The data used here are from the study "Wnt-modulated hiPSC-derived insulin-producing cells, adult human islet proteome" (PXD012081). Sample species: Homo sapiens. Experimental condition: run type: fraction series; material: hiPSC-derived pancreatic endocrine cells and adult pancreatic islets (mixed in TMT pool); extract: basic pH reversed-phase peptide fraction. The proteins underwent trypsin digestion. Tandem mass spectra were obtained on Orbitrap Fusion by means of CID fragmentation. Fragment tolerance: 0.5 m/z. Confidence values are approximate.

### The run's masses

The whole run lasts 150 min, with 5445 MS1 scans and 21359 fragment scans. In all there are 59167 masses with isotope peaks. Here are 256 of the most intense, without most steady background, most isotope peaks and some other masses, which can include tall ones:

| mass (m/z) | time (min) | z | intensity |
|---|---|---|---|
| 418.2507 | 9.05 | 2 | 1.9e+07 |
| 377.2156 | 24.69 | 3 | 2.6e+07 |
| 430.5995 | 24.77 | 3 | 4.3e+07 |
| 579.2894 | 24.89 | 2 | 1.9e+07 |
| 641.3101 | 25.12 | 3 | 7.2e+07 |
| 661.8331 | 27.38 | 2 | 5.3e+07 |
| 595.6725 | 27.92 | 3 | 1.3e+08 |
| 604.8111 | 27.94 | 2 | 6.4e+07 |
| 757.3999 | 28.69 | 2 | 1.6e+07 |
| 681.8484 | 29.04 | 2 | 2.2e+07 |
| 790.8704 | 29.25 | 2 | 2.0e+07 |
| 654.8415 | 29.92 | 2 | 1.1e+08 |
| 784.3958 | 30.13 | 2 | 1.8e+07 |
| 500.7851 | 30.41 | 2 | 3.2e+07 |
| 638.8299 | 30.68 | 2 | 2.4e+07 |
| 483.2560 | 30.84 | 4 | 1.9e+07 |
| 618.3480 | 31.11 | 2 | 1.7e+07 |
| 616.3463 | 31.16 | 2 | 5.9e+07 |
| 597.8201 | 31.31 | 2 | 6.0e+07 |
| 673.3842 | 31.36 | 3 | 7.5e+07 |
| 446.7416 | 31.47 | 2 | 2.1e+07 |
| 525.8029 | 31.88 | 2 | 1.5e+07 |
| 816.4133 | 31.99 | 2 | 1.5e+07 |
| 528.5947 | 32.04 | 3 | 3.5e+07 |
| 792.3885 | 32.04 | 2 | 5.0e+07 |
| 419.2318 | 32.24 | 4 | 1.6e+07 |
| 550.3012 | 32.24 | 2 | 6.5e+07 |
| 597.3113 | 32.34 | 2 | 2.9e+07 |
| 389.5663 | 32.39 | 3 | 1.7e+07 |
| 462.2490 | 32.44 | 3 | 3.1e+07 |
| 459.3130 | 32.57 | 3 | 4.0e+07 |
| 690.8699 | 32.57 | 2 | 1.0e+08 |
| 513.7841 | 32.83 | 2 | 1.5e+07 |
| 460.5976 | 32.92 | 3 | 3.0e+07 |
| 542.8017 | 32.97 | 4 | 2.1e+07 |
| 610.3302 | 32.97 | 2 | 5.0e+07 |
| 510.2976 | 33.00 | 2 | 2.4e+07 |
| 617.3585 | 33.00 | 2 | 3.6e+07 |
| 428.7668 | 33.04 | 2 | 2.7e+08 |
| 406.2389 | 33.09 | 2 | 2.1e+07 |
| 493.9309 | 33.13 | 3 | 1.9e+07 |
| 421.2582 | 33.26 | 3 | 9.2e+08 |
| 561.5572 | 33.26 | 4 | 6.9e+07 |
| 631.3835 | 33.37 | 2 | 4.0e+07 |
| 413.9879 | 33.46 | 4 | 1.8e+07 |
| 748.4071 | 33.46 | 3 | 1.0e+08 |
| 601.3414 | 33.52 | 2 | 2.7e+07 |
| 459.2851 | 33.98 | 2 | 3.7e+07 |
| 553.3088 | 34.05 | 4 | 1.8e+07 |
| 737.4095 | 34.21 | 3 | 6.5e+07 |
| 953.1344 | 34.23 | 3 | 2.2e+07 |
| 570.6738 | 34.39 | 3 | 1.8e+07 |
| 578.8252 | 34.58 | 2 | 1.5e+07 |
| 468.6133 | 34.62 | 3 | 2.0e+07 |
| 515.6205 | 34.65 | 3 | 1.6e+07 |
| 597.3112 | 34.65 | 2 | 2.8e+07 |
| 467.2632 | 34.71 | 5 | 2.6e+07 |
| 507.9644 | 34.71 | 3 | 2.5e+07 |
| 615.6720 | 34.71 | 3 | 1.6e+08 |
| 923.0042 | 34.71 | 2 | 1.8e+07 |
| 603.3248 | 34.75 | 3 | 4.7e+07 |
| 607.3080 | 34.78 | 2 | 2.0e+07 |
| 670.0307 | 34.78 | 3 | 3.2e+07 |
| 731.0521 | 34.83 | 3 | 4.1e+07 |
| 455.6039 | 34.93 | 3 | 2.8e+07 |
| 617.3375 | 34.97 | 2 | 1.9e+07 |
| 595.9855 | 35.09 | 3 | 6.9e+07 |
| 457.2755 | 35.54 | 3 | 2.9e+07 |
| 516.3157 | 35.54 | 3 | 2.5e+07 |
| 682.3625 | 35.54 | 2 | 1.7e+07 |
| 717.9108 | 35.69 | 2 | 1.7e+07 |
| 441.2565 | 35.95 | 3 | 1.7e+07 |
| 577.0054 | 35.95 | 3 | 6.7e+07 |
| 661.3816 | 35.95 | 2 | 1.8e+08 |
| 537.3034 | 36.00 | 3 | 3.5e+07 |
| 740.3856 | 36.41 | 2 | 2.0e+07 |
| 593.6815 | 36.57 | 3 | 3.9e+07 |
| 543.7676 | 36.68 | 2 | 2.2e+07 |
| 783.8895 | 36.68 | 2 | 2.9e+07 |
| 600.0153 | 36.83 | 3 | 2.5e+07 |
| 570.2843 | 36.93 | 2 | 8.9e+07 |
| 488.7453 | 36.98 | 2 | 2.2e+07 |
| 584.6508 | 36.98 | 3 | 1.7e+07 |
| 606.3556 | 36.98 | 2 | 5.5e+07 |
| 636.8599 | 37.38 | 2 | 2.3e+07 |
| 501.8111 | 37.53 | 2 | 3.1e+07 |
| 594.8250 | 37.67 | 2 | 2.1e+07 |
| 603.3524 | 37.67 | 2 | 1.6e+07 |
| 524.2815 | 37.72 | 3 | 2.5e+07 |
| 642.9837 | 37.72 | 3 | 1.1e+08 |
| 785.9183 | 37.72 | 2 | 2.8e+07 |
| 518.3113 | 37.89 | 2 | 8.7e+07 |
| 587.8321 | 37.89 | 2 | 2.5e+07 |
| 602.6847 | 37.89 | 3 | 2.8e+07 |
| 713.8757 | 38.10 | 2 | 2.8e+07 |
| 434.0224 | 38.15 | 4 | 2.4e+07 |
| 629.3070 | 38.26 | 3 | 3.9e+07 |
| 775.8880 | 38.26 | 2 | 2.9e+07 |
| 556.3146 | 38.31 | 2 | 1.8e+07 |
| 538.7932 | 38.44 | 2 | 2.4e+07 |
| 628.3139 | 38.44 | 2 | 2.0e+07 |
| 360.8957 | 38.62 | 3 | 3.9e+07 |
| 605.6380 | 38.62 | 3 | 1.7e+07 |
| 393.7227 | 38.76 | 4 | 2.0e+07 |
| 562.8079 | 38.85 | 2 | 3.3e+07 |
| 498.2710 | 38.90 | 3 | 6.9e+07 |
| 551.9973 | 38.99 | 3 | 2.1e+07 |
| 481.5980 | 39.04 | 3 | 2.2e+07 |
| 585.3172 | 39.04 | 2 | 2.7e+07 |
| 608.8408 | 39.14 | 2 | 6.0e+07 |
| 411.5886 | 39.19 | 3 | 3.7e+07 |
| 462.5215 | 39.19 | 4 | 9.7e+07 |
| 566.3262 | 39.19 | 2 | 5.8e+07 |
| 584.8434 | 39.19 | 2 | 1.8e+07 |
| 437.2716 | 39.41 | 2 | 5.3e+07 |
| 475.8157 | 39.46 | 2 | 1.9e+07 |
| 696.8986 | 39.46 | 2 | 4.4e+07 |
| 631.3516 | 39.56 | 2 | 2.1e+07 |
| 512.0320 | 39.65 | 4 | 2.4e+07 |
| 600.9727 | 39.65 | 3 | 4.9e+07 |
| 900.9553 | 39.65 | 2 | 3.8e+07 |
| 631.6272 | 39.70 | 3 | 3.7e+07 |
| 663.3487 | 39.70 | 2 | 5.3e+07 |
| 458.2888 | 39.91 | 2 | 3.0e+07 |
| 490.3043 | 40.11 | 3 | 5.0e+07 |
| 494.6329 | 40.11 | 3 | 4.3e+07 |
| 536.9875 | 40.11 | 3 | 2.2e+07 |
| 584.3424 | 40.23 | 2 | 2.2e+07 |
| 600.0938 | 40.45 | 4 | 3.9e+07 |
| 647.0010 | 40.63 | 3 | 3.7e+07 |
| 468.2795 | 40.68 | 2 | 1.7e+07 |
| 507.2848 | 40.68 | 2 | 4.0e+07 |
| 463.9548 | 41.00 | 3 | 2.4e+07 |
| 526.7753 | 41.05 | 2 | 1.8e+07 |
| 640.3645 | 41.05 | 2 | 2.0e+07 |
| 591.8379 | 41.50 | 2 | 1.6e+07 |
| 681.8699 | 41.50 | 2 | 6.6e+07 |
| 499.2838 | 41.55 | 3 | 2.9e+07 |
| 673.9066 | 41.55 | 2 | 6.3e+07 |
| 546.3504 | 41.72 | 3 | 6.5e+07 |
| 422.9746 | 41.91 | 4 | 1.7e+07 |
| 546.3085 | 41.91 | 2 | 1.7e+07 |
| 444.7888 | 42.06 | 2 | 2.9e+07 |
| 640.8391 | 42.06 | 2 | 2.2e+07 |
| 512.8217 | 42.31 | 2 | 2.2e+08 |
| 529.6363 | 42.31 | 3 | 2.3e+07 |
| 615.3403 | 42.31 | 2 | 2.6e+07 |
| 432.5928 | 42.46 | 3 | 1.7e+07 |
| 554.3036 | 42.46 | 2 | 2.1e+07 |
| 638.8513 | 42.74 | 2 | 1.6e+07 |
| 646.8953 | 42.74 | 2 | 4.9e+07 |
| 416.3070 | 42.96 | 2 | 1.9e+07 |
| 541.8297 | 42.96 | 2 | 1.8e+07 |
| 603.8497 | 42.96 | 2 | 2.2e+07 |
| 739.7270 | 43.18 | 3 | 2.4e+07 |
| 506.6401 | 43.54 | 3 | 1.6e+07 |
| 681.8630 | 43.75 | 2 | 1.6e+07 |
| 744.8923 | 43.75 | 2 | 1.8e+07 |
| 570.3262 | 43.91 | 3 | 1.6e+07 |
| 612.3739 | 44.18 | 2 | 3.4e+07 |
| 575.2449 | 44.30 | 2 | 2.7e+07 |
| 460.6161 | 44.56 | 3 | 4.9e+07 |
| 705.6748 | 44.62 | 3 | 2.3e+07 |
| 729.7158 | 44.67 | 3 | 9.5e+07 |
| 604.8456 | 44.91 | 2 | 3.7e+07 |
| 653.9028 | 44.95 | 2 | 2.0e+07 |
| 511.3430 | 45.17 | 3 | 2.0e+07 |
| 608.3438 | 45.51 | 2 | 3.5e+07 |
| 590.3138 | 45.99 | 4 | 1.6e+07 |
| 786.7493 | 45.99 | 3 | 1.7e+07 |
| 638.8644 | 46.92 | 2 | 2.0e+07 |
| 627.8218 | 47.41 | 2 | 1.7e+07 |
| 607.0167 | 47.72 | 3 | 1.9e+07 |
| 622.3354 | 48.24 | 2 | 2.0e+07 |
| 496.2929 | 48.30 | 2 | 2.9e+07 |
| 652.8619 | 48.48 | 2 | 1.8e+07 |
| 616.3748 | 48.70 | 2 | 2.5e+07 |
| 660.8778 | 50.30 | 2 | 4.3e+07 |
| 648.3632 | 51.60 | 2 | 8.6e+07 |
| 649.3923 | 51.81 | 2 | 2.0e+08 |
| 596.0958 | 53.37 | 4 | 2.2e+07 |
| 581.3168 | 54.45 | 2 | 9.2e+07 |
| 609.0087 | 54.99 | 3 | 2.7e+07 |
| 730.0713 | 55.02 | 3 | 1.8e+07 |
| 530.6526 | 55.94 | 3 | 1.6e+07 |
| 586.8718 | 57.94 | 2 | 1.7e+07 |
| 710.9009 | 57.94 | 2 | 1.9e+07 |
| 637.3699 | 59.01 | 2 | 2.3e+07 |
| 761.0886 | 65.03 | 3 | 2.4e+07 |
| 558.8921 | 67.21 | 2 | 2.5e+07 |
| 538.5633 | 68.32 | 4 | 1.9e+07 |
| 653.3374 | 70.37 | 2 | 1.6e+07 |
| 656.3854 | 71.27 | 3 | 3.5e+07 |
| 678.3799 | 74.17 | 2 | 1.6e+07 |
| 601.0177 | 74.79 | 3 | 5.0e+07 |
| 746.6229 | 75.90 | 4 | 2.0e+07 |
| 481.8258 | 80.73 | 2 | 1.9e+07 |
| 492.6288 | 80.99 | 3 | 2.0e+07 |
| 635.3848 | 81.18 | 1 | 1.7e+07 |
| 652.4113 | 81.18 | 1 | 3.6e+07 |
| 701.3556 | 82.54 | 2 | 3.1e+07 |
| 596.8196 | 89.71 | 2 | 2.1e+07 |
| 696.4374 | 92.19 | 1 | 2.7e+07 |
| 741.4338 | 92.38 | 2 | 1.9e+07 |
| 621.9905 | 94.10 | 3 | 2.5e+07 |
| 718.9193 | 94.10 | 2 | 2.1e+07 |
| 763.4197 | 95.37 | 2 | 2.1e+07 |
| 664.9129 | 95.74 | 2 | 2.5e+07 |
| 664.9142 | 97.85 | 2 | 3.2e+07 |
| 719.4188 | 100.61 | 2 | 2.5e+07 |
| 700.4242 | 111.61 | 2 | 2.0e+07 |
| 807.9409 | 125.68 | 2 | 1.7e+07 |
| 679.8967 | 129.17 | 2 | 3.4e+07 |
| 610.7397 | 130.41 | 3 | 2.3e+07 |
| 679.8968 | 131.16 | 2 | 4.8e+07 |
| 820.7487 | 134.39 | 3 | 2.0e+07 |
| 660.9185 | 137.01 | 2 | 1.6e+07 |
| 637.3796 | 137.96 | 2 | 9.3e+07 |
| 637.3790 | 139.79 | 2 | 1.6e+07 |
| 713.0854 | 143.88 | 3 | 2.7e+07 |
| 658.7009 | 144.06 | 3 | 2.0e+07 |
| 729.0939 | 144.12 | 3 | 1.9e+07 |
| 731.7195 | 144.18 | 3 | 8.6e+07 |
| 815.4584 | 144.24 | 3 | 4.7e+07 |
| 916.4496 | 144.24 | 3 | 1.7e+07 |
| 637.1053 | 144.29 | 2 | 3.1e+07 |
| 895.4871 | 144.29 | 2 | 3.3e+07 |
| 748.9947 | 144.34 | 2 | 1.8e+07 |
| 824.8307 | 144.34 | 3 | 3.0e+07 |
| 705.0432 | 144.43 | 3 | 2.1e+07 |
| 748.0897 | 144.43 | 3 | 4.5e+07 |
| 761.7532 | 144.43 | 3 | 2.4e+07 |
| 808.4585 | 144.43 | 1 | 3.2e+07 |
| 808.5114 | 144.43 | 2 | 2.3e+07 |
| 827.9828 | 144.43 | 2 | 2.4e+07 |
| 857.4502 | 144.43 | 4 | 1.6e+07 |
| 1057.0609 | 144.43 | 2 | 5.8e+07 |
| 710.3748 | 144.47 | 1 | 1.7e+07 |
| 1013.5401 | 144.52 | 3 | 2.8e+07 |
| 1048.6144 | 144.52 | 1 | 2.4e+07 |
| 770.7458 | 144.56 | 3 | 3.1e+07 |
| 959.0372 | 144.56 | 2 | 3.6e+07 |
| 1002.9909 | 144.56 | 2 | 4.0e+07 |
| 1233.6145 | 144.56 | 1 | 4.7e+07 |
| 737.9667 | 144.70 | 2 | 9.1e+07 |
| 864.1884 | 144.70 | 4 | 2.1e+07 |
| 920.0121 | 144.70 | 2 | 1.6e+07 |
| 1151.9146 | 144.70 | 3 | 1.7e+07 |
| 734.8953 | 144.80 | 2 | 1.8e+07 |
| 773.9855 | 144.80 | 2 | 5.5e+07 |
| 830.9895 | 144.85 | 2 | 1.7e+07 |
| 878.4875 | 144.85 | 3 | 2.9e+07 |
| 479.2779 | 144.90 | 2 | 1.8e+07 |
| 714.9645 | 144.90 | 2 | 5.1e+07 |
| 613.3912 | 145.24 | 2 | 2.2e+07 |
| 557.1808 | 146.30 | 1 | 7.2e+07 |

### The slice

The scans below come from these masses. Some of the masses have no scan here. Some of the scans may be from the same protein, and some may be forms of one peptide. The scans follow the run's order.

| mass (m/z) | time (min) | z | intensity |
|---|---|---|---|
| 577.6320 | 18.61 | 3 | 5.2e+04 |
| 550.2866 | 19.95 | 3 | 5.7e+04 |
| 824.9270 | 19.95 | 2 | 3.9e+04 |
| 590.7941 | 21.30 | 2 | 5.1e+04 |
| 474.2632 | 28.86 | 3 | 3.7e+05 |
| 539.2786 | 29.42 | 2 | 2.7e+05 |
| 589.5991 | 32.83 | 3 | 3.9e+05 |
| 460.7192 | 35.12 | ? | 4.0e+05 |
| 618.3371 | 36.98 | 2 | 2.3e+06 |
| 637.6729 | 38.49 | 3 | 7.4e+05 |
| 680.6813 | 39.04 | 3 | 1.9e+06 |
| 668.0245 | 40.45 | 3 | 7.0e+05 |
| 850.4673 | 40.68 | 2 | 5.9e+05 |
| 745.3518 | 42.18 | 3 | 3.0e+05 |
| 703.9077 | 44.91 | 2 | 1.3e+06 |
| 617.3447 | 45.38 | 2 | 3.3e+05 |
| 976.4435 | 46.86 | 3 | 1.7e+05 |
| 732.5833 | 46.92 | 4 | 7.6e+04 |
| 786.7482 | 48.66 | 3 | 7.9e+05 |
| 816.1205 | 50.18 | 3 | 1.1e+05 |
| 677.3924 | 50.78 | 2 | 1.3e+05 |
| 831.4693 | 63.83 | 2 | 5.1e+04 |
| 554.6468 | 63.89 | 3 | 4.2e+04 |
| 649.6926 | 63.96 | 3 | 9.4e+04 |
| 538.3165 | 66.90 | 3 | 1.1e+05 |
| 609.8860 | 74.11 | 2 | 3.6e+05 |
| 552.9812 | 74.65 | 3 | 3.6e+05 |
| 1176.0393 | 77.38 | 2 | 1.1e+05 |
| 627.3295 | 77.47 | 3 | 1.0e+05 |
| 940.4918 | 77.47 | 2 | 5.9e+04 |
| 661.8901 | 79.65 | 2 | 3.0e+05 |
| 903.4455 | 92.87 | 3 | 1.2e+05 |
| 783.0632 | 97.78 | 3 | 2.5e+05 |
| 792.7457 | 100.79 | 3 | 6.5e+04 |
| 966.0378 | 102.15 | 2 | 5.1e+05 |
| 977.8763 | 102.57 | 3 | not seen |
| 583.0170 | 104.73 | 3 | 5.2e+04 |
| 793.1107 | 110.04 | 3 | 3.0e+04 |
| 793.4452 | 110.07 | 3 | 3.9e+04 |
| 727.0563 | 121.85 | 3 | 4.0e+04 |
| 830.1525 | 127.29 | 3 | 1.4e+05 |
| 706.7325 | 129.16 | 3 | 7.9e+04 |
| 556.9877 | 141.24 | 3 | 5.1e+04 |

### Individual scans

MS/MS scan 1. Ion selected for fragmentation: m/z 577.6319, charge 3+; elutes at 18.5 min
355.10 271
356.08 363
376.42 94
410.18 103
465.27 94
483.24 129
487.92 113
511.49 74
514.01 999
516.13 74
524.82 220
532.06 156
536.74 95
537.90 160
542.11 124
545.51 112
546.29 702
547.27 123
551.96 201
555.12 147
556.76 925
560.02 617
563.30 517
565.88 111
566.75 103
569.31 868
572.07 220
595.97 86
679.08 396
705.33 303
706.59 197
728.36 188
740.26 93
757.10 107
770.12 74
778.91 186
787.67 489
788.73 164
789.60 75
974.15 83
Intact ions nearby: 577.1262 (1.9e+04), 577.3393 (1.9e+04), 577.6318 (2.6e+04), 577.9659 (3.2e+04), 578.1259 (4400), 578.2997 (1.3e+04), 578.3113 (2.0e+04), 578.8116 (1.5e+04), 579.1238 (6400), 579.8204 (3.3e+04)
ID: (+229.16)-GGRPC(+57.02)PGDTTQVTR
Probability correct: 90%
From: Hemicentin-1 (HMCN1, Q96RW7)
Explained peaks:
483.24: b3-NH3
487.92: y9^2
514.01: b8^2
679.08: b11^2
705.33: y6
728.36: b12^2
770.12: b13-H2O^2
778.91: b13^2

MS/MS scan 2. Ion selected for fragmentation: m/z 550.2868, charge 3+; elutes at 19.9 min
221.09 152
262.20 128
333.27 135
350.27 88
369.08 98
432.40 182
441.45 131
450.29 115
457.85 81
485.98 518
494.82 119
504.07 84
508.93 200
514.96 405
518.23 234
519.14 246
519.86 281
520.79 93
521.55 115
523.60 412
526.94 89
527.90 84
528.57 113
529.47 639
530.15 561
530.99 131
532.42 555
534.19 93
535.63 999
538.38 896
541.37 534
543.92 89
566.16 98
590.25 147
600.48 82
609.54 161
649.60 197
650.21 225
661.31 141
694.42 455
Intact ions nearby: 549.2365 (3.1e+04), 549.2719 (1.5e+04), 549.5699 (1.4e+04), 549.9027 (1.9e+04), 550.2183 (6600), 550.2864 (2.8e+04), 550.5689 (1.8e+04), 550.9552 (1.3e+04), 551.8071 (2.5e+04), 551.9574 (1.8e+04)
ID: (+229.16)-QSPNSSSAAASVASR
Probability correct: 90%
From: Probable E3 ubiquitin-protein ligase IRF2BPL (IRF2BPL, Q9H1B7)
Explained peaks:
262.20: y2
333.27: y3
432.40: y4
485.98: b8-H2O^2
494.82: b8^2
519.14: y5
530.15: b9^2
590.25: y6
600.48: b11-H2O^2
609.54: b11^2
661.31: y7
694.42: b13^2

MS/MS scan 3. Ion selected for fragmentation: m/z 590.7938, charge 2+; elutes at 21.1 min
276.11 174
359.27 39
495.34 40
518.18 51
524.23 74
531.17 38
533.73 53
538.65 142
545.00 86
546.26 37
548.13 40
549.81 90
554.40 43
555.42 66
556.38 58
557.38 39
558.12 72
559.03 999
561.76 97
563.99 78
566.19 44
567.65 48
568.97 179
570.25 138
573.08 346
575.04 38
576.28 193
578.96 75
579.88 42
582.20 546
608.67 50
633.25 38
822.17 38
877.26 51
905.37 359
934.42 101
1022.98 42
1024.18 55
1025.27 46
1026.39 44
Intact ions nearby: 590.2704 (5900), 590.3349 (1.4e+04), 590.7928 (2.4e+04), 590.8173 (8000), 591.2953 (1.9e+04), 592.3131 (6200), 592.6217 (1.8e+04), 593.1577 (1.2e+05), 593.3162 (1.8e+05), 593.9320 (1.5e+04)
ID: (+229.16)-ESWSGETR
Probability correct: 80%
From: RNA-binding protein 6 (RBM6, P78332), if the peptide is right
Explained peaks:
276.11: y2
359.27: b1
531.17: y5-H2O
582.20: parent-H2O^2
905.37: b6

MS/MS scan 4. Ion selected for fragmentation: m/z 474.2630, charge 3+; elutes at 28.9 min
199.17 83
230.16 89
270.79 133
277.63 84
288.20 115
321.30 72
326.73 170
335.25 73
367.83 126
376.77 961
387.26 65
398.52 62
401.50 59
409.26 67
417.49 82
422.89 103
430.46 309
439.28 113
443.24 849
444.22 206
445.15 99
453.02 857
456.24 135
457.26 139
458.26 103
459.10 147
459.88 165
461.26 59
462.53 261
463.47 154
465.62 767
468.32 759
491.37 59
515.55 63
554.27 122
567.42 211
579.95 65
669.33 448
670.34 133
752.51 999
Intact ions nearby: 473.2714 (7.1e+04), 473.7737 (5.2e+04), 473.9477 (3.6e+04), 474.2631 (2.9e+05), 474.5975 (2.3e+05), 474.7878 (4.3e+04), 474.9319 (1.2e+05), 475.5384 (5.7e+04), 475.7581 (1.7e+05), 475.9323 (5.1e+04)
ID: (+229.16)-VNPEPTHEIR
Probability correct: 99%
From: Refilin-A (RFLNA, Q6ZTI6)
Explained peaks:
270.79: b3^2
277.63: y4^2
288.20: y2
335.25: b4^2
367.83: y6-H2O^2
376.77: y6^2
443.24: b2
444.22: b2 M+1
468.32: parent-H2O^3
554.27: y4
567.42: b8^2
669.33: b4
670.34: b4 M+1
752.51: y6

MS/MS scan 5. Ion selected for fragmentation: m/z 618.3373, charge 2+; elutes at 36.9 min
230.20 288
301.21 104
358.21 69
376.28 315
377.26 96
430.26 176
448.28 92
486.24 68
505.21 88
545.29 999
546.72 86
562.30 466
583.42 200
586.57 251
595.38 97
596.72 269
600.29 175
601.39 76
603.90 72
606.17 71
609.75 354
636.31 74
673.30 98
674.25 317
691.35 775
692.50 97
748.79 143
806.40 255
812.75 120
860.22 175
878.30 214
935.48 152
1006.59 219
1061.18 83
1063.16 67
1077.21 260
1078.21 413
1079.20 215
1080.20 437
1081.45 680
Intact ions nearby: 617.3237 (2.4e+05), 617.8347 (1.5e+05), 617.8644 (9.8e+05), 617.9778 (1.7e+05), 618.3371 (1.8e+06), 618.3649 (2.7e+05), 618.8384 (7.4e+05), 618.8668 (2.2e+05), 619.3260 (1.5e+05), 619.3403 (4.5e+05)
ID: (+229.16)-AM(+15.99)PEDAK(+229.16)
Probability correct: 85%
From: PHD finger protein 20-like protein 1 (PHF20L1, A8MW92)
Explained peaks:
301.21: b1
358.21: y1-H2O
376.28: y1
377.26: y1 M+1
430.26: b2-H2O or y2-NH3
448.28: b2
545.29: b3
562.30: y3
609.75: parent-H2O^2
673.30: y4-H2O
674.25: b4
691.35: y4
692.50: y4 M+1
935.48: y6

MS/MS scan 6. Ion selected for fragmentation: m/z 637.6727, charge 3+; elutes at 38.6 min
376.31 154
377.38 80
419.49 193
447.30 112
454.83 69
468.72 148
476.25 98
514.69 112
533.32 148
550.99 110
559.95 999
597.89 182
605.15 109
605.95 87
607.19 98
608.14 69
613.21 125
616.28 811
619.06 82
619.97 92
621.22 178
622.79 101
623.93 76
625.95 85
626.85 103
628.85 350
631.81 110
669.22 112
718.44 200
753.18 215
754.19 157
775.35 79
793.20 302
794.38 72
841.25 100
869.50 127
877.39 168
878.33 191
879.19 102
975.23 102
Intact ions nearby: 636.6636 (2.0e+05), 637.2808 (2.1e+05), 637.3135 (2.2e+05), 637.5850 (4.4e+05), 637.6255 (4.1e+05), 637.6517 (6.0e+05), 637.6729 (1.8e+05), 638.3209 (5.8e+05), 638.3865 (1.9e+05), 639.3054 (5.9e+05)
ID: none found

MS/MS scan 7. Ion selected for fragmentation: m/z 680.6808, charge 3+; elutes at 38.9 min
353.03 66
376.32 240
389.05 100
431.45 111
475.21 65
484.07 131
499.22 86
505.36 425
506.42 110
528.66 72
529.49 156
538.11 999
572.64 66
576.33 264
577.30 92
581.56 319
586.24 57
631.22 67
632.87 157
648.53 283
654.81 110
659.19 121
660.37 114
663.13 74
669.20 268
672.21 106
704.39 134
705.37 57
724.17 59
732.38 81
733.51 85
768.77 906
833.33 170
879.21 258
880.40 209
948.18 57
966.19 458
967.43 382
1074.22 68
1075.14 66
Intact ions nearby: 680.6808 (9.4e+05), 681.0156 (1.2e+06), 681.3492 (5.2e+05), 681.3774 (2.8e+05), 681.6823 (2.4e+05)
ID: (+229.16)-SQDATFSPGSEQAEK(+229.16)
Probability correct: 99%
From: Zinc finger C3HC-type protein 1 (ZC3HC1, Q86WB0)
Explained peaks:
353.03: y4^2
376.32: y1
484.07: b7^2
505.36: y2
506.42: y2 M+1
528.66: y8-H2O^2
538.11: y8^2
576.33: y3
577.30: y3 M+1
581.56: y9^2
631.22: b4
654.81: y10^2
669.20: b11^2
704.39: y4
732.38: b5
768.77: b13^2
833.33: y5

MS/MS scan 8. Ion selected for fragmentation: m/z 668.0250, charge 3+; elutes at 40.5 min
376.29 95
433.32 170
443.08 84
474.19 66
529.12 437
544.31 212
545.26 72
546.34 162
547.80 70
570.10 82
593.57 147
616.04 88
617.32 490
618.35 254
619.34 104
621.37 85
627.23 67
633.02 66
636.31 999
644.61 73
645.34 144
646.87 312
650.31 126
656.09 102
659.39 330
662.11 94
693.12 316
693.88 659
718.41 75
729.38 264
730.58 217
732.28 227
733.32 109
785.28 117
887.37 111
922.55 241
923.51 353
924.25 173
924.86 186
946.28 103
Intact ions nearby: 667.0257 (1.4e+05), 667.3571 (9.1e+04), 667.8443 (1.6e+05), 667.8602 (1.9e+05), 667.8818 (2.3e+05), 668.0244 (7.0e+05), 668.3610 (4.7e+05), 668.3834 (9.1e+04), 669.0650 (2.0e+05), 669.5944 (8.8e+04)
ID: (+229.16)-GQEPSRGDVDDALGK(+229.16)
Probability correct: 99%
From: ER degradation-enhancing alpha-mannosidase-like protein 3 (EDEM3, Q9BZQ6)
Explained peaks:
376.29: y1
433.32: y2
474.19: y7^2
529.12: b8^2
544.31: b3
545.26: b3 M+1
546.34: y3
617.32: y4
618.35: y4 M+1
636.31: b10^2
662.11: parent-H2O^3
693.12: b11^2
732.28: y5
733.32: y5 M+1
785.28: b13^2 or y13-H2O^2

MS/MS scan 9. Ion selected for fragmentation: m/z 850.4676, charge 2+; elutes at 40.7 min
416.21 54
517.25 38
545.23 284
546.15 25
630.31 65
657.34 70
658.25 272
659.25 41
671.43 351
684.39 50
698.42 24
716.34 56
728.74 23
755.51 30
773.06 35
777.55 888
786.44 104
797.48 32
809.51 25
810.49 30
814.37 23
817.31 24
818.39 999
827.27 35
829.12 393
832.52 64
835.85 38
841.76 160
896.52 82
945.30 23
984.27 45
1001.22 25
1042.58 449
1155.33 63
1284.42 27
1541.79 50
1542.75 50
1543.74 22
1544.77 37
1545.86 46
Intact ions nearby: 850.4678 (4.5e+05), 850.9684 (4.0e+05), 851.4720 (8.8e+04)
ID: (+229.16)-GEEIPTQK(+229.16)PDQ
Probability correct: 99%
From: cGMP-inhibited 3',5'-cyclic phosphodiesterase 3A (PDE3A, Q14432)
Explained peaks:
416.21: b2
517.25: a3
545.23: b3
546.15: b3 M+1
630.31: a4
658.25: b4
659.25: b4 M+1
671.43: b8^2
716.34: y4
777.55: b10^2
1042.58: y7

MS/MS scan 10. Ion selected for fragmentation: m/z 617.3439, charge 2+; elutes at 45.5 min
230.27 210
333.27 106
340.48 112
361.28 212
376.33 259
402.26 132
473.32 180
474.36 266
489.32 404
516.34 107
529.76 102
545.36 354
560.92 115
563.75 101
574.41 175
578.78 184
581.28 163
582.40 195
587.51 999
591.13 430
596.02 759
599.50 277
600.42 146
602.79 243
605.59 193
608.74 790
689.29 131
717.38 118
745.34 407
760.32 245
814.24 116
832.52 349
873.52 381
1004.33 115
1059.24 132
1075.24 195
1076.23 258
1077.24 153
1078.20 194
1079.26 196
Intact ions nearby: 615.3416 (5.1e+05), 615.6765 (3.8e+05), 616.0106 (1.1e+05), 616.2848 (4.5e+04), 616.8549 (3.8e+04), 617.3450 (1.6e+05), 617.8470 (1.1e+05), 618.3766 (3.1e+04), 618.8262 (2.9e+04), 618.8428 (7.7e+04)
ID: (+229.16)-MLAAESINR
Probability correct: 99%
From: Serine-protein kinase ATM (ATM, Q13315)
Explained peaks:
333.27: a1
361.28: b1
402.26: y3
474.36: b2
489.32: y4
545.36: b3
608.74: parent-H2O^2
689.29: y6
745.34: b5
760.32: y7
832.52: b6
873.52: y8

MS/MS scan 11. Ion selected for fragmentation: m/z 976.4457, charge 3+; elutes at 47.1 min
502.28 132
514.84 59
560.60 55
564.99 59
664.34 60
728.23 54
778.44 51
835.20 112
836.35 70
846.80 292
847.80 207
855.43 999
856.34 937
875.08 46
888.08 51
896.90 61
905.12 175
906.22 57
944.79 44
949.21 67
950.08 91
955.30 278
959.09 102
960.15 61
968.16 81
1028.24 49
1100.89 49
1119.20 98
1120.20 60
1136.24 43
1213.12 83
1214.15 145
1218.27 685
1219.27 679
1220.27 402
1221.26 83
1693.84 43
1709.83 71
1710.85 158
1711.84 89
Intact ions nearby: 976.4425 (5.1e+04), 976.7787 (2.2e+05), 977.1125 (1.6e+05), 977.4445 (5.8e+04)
ID: (+229.16)-SGGAPEC(+57.02)AC(+57.02)VPGYQEDANGNC(+57.02)QK(+229.16)
Probability correct: 90%
From: Mucin-13 (MUC13, Q9H3R2)
Explained peaks:
728.23: b6
778.44: y11^2
835.20: y5
836.35: y5 M+1
846.80: y13-NH3^2 or y13-H2O^2
855.43: y13^2
888.08: b7
896.90: b15^2
905.12: y14^2
949.21: y6
959.09: b8
960.15: b8 M+1
1119.20: b9
1120.20: b9 M+1
1213.12: y19^2
1218.27: b10

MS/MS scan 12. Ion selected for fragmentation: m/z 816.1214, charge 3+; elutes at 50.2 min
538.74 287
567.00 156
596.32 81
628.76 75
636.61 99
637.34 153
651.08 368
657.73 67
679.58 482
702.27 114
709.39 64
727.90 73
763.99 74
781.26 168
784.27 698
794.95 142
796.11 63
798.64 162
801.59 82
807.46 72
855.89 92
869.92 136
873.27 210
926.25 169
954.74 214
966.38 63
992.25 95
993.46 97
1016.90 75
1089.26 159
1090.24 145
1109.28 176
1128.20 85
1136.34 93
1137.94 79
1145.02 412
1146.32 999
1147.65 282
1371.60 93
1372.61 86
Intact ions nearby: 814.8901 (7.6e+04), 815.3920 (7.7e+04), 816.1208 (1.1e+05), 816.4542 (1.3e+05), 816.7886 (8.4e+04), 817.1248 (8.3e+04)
ID: (+229.16)-GQTGEK(+229.16)GP(+15.99)AGPP(+15.99)GLLGPP(+15.99)GPR
Probability correct: 30%
From: Collagen alpha-1(XXVI) chain (COL26A1, Q96A83), if the peptide is right
Explained peaks:
596.32: y6
651.08: b9^2
679.58: b10^2
702.27: b5
709.39: y7
727.90: b11^2
784.27: b12^2
869.92: b14^2
873.27: y16^2
926.25: b15^2
954.74: b16^2
966.38: y18^2
992.25: y10
1016.90: y19^2
1089.26: y11
1136.34: b20^2
1146.32: y12

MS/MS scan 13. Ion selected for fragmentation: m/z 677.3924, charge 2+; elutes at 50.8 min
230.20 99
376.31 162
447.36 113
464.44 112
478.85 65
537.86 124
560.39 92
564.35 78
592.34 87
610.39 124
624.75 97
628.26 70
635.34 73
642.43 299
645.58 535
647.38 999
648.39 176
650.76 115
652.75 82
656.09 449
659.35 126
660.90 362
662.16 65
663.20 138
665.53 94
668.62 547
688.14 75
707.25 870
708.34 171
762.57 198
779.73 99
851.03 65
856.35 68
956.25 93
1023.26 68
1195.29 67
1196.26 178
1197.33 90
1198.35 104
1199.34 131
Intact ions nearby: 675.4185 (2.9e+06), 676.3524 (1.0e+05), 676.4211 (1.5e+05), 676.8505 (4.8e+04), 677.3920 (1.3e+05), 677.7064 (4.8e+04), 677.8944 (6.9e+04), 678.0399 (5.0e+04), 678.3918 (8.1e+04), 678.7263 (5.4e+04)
ID: (+229.16)-TNFN(+0.98)SIAK(+229.16)
Probability correct: 99%
From: sn-1-specific diacylglycerol lipase ABHD11 (ABHD11, Q8NFV4)
Explained peaks:
376.31: y1
447.36: y2
560.39: y3
564.35: a3
592.34: b3
647.38: y4
648.39: y4 M+1
668.62: parent-H2O^2
707.25: b4
708.34: b4 M+1
762.57: y5

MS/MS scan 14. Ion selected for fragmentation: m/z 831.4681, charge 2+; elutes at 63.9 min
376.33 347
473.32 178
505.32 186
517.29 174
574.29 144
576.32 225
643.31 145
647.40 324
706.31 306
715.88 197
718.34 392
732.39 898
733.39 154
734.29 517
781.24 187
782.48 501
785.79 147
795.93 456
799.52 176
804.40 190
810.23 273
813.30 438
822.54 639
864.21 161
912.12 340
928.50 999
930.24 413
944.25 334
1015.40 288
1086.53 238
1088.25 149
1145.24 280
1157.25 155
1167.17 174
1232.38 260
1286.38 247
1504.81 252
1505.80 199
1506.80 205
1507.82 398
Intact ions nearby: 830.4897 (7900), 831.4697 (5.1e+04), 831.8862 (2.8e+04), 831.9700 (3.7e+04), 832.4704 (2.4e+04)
ID: (+229.16)-SLSGC(+57.02)PIAAAEK(+229.16)
Probability correct: 99%
From: Suppression of tumorigenicity 18 protein (ST18, O60284) (or a close relative)
Explained peaks:
376.33: y1
505.32: y2
517.29: b3
574.29: b4
576.32: y3
647.40: y4
706.31: a5
718.34: y5
734.29: b5
813.30: b6-H2O
822.54: parent-H2O^2
928.50: y7
944.25: b7
1015.40: b8
1086.53: b9
1088.25: y8
1145.24: y9
1232.38: y10
1286.38: b11

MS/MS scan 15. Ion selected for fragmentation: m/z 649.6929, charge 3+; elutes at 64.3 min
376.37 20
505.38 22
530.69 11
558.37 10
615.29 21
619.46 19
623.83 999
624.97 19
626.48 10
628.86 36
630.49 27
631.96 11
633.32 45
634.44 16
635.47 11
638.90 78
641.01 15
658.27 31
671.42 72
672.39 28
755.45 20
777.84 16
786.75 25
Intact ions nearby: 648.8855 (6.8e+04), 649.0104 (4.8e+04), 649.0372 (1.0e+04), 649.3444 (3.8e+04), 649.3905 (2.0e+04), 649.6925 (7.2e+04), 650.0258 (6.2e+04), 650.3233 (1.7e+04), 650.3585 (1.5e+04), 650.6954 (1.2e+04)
ID: (+229.16)-VASALPGM(+15.99)ENVQEK(+229.16)
Probability correct: 90%
From: Ras-related protein Rab-6B (RAB6B, Q9NRW1)
Explained peaks:
505.38: y2
615.29: y3-H2O
633.32: y3
634.44: y3 M+1
638.90: y9^2
671.42: b5
672.39: b5 M+1

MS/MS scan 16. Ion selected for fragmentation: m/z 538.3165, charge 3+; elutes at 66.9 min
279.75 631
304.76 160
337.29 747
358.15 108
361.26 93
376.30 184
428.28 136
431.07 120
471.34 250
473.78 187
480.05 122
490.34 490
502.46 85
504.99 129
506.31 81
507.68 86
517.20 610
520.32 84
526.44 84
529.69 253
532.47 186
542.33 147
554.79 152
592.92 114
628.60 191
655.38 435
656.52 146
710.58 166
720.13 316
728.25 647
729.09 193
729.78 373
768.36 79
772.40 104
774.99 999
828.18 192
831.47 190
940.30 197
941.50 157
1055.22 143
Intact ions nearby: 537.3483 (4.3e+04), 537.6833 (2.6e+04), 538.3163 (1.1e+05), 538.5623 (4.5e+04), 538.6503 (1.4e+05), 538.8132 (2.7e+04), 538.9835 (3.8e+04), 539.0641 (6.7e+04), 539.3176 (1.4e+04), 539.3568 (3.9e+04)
ID: (+229.16)-QLAIIGDDINRR
Probability correct: 99%
From: Bcl-2 homologous antagonist/killer (BAK1, Q16611)
Explained peaks:
279.75: y4^2
337.29: y5^2
358.15: b1
428.28: y3-NH3
480.05: y8^2
532.47: parent-H2O^3
542.33: b3
628.60: y11^2
655.38: b4
656.52: b4 M+1
720.13: b11^2
768.36: b5

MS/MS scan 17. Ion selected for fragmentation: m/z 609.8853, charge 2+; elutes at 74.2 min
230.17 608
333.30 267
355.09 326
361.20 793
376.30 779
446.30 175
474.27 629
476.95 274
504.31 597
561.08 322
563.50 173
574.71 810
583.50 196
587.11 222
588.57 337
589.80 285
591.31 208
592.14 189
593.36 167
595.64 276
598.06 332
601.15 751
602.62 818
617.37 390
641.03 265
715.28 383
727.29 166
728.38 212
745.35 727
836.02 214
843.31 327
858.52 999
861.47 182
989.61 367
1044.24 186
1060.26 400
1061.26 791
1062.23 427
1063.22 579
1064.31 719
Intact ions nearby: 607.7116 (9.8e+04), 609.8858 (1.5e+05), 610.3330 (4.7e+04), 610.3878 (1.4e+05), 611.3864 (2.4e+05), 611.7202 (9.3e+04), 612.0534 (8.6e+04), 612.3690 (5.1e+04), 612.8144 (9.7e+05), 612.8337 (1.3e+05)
ID: no confident match

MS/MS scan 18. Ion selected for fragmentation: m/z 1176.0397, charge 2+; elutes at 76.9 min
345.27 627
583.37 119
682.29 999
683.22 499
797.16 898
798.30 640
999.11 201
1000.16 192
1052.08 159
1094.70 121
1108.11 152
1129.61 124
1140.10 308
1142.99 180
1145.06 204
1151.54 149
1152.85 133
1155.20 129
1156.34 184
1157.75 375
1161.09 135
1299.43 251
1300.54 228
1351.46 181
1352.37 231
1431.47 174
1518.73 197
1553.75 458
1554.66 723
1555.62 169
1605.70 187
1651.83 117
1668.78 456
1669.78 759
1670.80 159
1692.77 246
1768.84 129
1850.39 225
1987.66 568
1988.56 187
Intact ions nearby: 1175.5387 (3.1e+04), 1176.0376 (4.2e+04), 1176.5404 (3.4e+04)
ID: (+229.16)-N(+0.98)GVGTSSSMGSGVSDDVFSSSR via the M+1 peak
Probability correct: 70%
From: Desmoplakin (DSP, P15924), if the peptide is right
Explained peaks:
345.27: b1
583.37: y5
682.29: y6
683.22: y6 M+1
797.16: y7
999.11: y9
1155.20: y11
1299.43: y13
1300.54: y13 M+1
1351.46: b13
1553.75: b15
1668.78: b16

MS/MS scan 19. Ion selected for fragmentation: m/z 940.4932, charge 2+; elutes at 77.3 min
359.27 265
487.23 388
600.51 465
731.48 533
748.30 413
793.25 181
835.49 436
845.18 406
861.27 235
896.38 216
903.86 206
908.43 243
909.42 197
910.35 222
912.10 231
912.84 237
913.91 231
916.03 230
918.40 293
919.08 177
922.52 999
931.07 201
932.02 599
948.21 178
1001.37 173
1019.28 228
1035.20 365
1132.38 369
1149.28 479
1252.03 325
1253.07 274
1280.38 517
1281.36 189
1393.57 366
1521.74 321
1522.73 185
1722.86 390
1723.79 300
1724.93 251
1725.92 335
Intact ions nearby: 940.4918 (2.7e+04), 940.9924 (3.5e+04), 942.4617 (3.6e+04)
ID: (+229.16)-EQLMNSSLGSGTASLR
Probability correct: 99%
From: Disks large homolog 4 (DLG4, P78352)
Explained peaks:
359.27: b1
487.23: b2
731.48: b4
748.30: y8
845.18: b5
861.27: y9
948.21: y10
1001.37: b7-H2O
1019.28: b7
1035.20: y11
1132.38: b8
1149.28: y12
1280.38: y13
1281.36: y13 M+1
1393.57: y14
1521.74: y15
1522.73: y15 M+1

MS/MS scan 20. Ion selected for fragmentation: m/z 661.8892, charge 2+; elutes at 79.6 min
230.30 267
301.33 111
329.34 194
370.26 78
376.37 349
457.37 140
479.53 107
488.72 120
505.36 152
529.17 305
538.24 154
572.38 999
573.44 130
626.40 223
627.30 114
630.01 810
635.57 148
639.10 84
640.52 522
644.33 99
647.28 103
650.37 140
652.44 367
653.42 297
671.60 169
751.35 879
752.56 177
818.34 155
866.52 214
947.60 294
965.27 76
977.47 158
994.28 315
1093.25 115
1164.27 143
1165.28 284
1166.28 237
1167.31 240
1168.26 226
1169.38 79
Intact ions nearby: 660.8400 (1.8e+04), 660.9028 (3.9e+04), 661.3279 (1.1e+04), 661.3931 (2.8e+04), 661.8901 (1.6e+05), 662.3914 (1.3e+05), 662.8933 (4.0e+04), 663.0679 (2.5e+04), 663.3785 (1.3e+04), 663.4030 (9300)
ID: (+229.16)-VQDVFEK(+229.16)
Probability correct: 99%
From: Voltage-dependent calcium channel subunit alpha-2/delta-2 (CACNA2D2, Q9NY47)
Explained peaks:
301.33: a1
329.34: b1
376.37: y1
457.37: b2
505.36: y2
572.38: b3
573.44: b3 M+1
652.44: y3
751.35: y4
866.52: y5
947.60: b6
977.47: y6-NH3

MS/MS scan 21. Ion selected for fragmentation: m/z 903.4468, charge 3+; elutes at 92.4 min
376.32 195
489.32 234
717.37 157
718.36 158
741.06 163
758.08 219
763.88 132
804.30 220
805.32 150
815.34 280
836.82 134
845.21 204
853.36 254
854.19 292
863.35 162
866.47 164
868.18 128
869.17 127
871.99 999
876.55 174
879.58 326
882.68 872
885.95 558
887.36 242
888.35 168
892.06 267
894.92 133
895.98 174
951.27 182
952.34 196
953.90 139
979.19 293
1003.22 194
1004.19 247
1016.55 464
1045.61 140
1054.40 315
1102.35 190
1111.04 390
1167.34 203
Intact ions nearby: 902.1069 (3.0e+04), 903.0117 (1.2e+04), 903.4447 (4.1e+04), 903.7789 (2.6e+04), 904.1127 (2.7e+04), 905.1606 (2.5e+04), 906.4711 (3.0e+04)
ID: (+229.16)-YGEHEASPDNGQNEFSDIIK(+229.16)
Probability correct: 99%
From: Utrophin (UTRN, P46939)
Explained peaks:
376.32: y1
489.32: y2
717.37: y4
758.08: b12^2
804.30: y5
845.21: b5
853.36: y13^2
879.58: b14^2
951.27: y6
1003.22: b7
1054.40: b17^2
1167.34: b19^2

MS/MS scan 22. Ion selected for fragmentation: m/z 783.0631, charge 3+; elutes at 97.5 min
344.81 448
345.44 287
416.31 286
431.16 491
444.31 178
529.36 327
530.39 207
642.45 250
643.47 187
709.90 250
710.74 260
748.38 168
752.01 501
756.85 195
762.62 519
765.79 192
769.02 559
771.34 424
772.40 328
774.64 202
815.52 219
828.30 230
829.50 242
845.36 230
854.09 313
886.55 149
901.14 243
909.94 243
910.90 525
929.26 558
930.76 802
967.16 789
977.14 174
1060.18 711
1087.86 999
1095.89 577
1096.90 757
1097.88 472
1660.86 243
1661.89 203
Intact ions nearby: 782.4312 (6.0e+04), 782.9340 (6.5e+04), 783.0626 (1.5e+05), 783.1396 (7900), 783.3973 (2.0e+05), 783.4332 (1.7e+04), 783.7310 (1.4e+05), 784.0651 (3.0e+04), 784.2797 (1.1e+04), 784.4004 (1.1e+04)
ID: (+229.16)-WLLEGTPSSASEGDEDLRR
Probability correct: 99%
From: Paralemmin-1 (PALM, O75781)
Explained peaks:
344.81: y5^2
416.31: b1
444.31: y3
529.36: b2
642.45: b3
709.90: y13^2
771.34: b4
901.14: y17-H2O^2
909.94: y17^2

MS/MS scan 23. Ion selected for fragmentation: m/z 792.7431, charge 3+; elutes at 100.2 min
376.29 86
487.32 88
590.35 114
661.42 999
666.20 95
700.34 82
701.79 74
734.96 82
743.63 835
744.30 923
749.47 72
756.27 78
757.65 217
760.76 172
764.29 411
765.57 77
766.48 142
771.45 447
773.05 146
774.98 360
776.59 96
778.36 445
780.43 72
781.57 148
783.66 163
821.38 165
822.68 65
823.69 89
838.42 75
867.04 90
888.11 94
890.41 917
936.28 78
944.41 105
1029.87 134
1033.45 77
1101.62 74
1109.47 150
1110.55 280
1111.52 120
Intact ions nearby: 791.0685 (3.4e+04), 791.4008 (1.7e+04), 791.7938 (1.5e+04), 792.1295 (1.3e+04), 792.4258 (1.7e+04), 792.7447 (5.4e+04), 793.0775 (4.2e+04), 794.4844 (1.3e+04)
ID: (+229.16)-C(+57.02)WAQDPAERPDFGQIK(+229.16)
Probability correct: 90%
From: Atrial natriuretic peptide receptor 2 (NPR2, P20594)
Explained peaks:
376.29: y1
734.96: y11-H2O^2
744.30: y11^2
778.36: b11^2
821.38: y5
890.41: b5
936.28: y6
944.41: b14^2
1033.45: y7

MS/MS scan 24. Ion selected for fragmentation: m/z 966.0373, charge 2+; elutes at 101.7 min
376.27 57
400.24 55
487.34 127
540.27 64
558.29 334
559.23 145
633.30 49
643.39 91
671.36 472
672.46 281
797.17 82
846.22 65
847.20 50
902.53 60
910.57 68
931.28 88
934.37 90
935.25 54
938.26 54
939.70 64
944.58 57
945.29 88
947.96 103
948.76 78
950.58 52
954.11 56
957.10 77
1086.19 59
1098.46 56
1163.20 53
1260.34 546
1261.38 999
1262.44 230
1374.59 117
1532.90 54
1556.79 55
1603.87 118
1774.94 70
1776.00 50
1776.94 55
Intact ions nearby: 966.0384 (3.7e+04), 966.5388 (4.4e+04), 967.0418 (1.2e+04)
ID: (+229.16)-VASALPGMENVQEK(+229.16)
Probability correct: 99%
From: Ras-related protein Rab-6B (RAB6B, Q9NRW1)
Explained peaks:
376.27: y1
400.24: b2
487.34: b3
540.27: b4-H2O
558.29: b4
559.23: b4 M+1
633.30: y3
643.39: a5
671.36: b5
846.22: y5
957.10: parent-H2O^2
1260.34: y9

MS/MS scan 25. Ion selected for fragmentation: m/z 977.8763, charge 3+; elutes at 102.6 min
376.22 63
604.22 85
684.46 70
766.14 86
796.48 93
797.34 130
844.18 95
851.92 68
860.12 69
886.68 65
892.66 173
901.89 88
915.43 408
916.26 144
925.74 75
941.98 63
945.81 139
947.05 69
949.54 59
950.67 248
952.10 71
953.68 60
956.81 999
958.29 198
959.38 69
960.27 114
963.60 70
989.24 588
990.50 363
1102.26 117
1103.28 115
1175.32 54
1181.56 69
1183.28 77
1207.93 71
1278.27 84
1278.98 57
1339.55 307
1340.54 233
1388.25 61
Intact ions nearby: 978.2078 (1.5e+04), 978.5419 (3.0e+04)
ID: (+229.16)-ASLQSQLPEGVPQHQLPPQYQK(+229.16)
Probability correct: 90%
From: TGF-beta-activated kinase 1 and MAP3K7-binding protein 1 (TAB1, Q15750)
Explained peaks:
376.22: y1
684.46: y9^2
797.34: y11^2
844.18: b6
915.43: b15^2
989.24: y6
1102.26: y7
1183.28: b9
1278.27: b21^2
1339.55: b11
1340.54: b11 M+1

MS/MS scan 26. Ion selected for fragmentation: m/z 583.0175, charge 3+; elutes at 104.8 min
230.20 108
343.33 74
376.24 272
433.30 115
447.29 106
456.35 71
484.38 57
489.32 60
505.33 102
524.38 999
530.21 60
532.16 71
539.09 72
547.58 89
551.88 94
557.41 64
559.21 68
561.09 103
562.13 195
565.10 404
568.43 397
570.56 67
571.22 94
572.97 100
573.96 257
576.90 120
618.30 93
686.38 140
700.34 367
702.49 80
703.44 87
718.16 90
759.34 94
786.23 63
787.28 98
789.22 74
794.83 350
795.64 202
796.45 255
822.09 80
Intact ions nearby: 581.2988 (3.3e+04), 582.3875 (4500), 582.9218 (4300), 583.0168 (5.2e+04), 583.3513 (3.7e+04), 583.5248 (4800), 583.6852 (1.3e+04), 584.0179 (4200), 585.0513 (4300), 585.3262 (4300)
ID: (+229.16)-LLEDSVSRLEK(+229.16)
Probability correct: 90%
From: Paralemmin-1 (PALM, O75781)
Explained peaks:
343.33: b1
376.24: y1
456.35: b2
505.33: y2
524.38: y7^2
557.41: a3
565.10: b8^2
572.97: y8-H2O^2
618.30: y3
686.38: b10^2
700.34: b4
787.28: b5

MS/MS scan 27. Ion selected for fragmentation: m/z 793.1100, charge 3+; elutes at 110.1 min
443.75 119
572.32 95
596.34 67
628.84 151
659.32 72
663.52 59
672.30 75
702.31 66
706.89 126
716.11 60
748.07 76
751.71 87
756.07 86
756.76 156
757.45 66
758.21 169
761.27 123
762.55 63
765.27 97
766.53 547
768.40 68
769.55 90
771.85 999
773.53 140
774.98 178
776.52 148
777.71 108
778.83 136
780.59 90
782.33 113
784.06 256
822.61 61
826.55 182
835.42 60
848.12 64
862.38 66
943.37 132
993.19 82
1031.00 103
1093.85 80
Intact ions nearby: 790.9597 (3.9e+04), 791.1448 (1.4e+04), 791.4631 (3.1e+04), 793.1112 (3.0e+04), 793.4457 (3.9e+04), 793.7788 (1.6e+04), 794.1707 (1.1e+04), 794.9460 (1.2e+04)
ID: (+229.16)-K(+229.16)LADEQLSSVIQDM(+15.99)AVR
Probability correct: 99%
From: sn-1-specific diacylglycerol lipase ABHD11 (ABHD11, Q8NFV4)
Explained peaks:
443.75: b4^2
572.32: b6^2
628.84: b7^2
663.52: b8-H2O^2
706.89: b9-H2O^2
716.11: b9^2
765.27: b10^2
771.85: b3
943.37: b13^2

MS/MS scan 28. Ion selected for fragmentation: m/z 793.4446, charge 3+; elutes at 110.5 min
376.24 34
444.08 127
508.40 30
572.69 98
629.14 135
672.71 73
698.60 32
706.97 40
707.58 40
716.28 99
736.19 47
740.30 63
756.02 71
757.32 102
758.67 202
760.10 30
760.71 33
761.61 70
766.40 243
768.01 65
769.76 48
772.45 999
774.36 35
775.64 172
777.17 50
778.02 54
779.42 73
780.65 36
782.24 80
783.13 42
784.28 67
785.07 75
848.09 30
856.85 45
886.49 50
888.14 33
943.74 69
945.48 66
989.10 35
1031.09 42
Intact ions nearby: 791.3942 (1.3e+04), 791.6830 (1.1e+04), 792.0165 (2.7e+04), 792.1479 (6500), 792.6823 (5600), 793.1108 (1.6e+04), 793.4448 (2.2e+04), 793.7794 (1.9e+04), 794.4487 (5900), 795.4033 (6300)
ID: (+229.16)-K(+229.16)LADEQLSSVIQDM(+15.99)AVR via the M+1 peak
Probability correct: 98%
From: sn-1-specific diacylglycerol lipase ABHD11 (ABHD11, Q8NFV4)
Explained peaks:
444.08: b4^2
572.69: b6^2
629.14: b7^2
716.28: b9^2
886.49: b4
943.74: b13^2

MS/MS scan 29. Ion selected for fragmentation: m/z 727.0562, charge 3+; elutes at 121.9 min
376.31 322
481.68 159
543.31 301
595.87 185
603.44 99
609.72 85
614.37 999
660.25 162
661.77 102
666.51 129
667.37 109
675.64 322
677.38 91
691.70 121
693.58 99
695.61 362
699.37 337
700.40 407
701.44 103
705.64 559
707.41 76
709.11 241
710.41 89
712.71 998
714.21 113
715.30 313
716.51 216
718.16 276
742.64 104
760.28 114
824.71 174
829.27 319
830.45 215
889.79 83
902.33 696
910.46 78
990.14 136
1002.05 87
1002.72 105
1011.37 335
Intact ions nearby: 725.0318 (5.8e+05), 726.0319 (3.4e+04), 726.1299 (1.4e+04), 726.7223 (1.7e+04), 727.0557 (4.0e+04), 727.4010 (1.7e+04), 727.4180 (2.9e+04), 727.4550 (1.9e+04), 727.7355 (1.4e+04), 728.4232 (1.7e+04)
ID: (+229.16)-LM(+15.99)PELPQYDQDNLK(+229.16) via the M+1 peak
Probability correct: 45%
Other contenders: (+229.16)-LMP(+15.99)ELPQYDQDNLK(+229.16) via the M+1 peak, 25%
The peaks do not settle the modification site.
From: E3 ubiquitin-protein ligase listerin (LTN1, O94822), if the peptide is right
Explained peaks under the best match:
376.31: y1
603.44: y3
609.72: b8^2
675.64: y9^2
718.16: y4
829.27: b5
830.45: b5 M+1
902.33: b13^2

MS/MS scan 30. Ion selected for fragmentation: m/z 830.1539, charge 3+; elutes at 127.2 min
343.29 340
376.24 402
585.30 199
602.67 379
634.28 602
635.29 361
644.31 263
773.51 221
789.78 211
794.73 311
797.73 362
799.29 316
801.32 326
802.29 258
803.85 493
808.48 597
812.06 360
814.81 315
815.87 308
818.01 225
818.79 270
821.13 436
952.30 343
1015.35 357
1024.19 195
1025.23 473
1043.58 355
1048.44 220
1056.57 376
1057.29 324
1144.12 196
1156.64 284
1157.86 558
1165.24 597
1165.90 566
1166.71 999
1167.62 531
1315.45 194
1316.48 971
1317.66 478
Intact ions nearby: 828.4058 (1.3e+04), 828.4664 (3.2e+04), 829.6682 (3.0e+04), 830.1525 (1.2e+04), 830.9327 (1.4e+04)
ID: (+229.16)-QNLSELEQLNENLK(+229.16)K(+229.16) via the M+1 peak
Probability correct: 60%
From: Thyroid receptor-interacting protein 11 (TRIP11, Q15643), if the peptide is right
Explained peaks:
376.24: y1
585.30: b3
644.31: a4
773.51: a5
801.32: b5
952.30: y12^2
1043.58: b7
1056.57: b14^2

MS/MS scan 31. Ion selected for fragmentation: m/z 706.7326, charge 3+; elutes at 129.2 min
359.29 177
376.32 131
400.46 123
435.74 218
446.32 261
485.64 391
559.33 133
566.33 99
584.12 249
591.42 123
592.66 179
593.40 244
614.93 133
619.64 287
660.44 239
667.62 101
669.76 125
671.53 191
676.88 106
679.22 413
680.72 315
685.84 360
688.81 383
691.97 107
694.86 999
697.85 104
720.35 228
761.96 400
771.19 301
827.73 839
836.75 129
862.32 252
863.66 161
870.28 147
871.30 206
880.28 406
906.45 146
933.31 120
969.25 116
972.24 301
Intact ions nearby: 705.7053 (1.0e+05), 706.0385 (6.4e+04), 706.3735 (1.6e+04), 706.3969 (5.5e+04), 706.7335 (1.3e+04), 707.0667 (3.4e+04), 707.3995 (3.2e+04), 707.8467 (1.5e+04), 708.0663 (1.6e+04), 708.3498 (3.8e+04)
ID: (+229.16)-EQQALAVQSATTTLSALR via the M+1 peak
Probability correct: 99%
From: E3 ubiquitin-protein ligase HERC2 (HERC2, O95714)
Explained peaks:
359.29: y3 or b1
446.32: y4
559.33: y5
660.44: y6
679.22: b11^2
771.19: b13-H2O^2
827.73: b14-H2O^2
836.75: b14^2
880.28: y17^2 or b15^2
972.24: b17^2

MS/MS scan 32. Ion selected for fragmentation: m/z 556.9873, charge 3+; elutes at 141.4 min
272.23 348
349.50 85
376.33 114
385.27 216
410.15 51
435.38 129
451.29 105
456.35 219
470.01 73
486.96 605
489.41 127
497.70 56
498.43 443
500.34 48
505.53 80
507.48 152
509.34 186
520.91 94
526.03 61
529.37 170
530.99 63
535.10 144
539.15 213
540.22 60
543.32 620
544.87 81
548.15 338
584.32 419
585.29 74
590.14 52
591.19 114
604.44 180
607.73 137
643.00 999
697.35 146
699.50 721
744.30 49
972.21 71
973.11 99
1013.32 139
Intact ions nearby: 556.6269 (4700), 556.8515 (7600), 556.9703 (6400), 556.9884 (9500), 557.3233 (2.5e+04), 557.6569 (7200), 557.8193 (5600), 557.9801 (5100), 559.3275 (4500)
ID: (+229.16)-LDLSENAIQAIPR
Probability correct: 90%
From: Slit homolog 1 protein (SLIT1, O75093)
Explained peaks:
272.23: y2
349.50: y6^2
385.27: y3
451.29: b6^2
456.35: y4
486.96: b7^2
543.32: b8^2 or a3
584.32: y5
585.29: y5 M+1
607.73: b9^2
643.00: b10^2
697.35: y6
699.50: b11^2

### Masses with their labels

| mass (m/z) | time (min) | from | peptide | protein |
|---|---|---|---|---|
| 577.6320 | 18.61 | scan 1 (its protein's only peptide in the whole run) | (+229.16)-GGRPC(+57.02)PGDTTQVTR | HMCN1 (rests on one peptide) |
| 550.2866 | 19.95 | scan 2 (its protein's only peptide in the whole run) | (+229.16)-QSPNSSSAAASVASR | IRF2BPL (rests on one peptide) |
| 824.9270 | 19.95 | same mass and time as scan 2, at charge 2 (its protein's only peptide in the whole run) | (+229.16)-QSPNSSSAAASVASR | IRF2BPL (rests on one peptide) |
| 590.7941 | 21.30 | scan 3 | (+229.16)-ESWSGETR (uncertain) | RBM6, if the peptide is right |
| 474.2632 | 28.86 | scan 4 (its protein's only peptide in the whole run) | (+229.16)-VNPEPTHEIR | RFLNA (rests on one peptide) |
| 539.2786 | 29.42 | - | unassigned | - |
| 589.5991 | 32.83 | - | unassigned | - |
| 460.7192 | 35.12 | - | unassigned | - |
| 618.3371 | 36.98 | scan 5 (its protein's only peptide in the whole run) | (+229.16)-AM(+15.99)PEDAK(+229.16) | PHF20L1 (rests on one peptide) |
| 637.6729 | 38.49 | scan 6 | unassigned | - |
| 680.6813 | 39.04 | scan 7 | (+229.16)-SQDATFSPGSEQAEK(+229.16) | ZC3HC1 |
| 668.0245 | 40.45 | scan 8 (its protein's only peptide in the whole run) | (+229.16)-GQEPSRGDVDDALGK(+229.16) | EDEM3 (rests on one peptide) |
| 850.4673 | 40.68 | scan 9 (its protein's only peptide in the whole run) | (+229.16)-GEEIPTQK(+229.16)PDQ | PDE3A (rests on one peptide) |
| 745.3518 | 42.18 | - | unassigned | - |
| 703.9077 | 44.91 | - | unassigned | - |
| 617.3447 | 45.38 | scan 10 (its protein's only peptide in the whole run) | (+229.16)-MLAAESINR | ATM (rests on one peptide) |
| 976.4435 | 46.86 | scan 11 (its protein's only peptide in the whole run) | (+229.16)-SGGAPEC(+57.02)AC(+57.02)VPGYQEDANGNC(+57.02)QK(+229.16) | MUC13 (rests on one peptide) |
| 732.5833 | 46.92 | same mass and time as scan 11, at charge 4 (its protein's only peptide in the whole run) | (+229.16)-SGGAPEC(+57.02)AC(+57.02)VPGYQEDANGNC(+57.02)QK(+229.16) | MUC13 (rests on one peptide) |
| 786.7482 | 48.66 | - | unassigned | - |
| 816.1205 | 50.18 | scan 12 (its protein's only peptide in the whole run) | (+229.16)-GQTGEK(+229.16)GP(+15.99)AGPP(+15.99)GLLGPP(+15.99)GPR (only a guess) | COL26A1, if the peptide is right (rests on one peptide) |
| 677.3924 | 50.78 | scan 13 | (+229.16)-TNFN(+0.98)SIAK(+229.16) | ABHD11 |
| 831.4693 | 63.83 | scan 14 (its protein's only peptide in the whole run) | (+229.16)-SLSGC(+57.02)PIAAAEK(+229.16) | ST18 (or a close relative) (rests on one peptide) |
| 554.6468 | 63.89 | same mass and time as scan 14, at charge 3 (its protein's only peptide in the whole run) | (+229.16)-SLSGC(+57.02)PIAAAEK(+229.16) | ST18 (or a close relative) (rests on one peptide) |
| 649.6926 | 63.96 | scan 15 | (+229.16)-VASALPGM(+15.99)ENVQEK(+229.16) | RAB6B |
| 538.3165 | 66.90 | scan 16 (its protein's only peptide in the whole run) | (+229.16)-QLAIIGDDINRR | BAK1 (rests on one peptide) |
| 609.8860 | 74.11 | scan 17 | unassigned | - |
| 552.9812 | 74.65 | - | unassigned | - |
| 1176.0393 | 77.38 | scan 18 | (+229.16)-N(+0.98)GVGTSSSMGSGVSDDVFSSSR via the M+1 peak (uncertain) | DSP, if the peptide is right |
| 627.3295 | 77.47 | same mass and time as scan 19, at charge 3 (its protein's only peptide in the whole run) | (+229.16)-EQLMNSSLGSGTASLR | DLG4 (rests on one peptide) |
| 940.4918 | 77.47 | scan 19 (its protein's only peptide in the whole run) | (+229.16)-EQLMNSSLGSGTASLR | DLG4 (rests on one peptide) |
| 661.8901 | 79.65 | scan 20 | (+229.16)-VQDVFEK(+229.16) | CACNA2D2 |
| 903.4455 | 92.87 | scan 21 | (+229.16)-YGEHEASPDNGQNEFSDIIK(+229.16) | UTRN |
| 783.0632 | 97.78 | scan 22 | (+229.16)-WLLEGTPSSASEGDEDLRR | PALM |
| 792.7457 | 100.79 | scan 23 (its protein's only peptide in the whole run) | (+229.16)-C(+57.02)WAQDPAERPDFGQIK(+229.16) | NPR2 (rests on one peptide) |
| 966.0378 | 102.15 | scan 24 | (+229.16)-VASALPGMENVQEK(+229.16) | RAB6B |
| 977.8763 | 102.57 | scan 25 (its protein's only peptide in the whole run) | (+229.16)-ASLQSQLPEGVPQHQLPPQYQK(+229.16) | TAB1 (rests on one peptide) |
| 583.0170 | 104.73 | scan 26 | (+229.16)-LLEDSVSRLEK(+229.16) | PALM |
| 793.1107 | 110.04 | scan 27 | (+229.16)-K(+229.16)LADEQLSSVIQDM(+15.99)AVR | ABHD11 |
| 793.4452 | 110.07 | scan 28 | (+229.16)-K(+229.16)LADEQLSSVIQDM(+15.99)AVR via the M+1 peak | ABHD11 |
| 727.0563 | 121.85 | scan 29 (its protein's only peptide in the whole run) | (+229.16)-LM(+15.99)PELPQYDQDNLK(+229.16) via the M+1 peak (only a guess) | LTN1, if the peptide is right (rests on one peptide) |
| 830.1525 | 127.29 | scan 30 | (+229.16)-QNLSELEQLNENLK(+229.16)K(+229.16) via the M+1 peak (uncertain) | TRIP11, if the peptide is right |
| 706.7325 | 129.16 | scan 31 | (+229.16)-EQQALAVQSATTTLSALR via the M+1 peak | HERC2 |
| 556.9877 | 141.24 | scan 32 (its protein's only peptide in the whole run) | (+229.16)-LDLSENAIQAIPR | SLIT1 (rests on one peptide) |

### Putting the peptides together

- Scans 13, 27 and 28: 2 peptides of sn-1-specific diacylglycerol lipase ABHD11 (ABHD11, Q8NFV4). These scans cover residues 71-78 and 191-207 of its 306 residues.
- Scans 22 and 26: 2 peptides of Paralemmin-1 (PALM, O75781). These scans cover residues 54-72 and 83-93 of its 387 residues.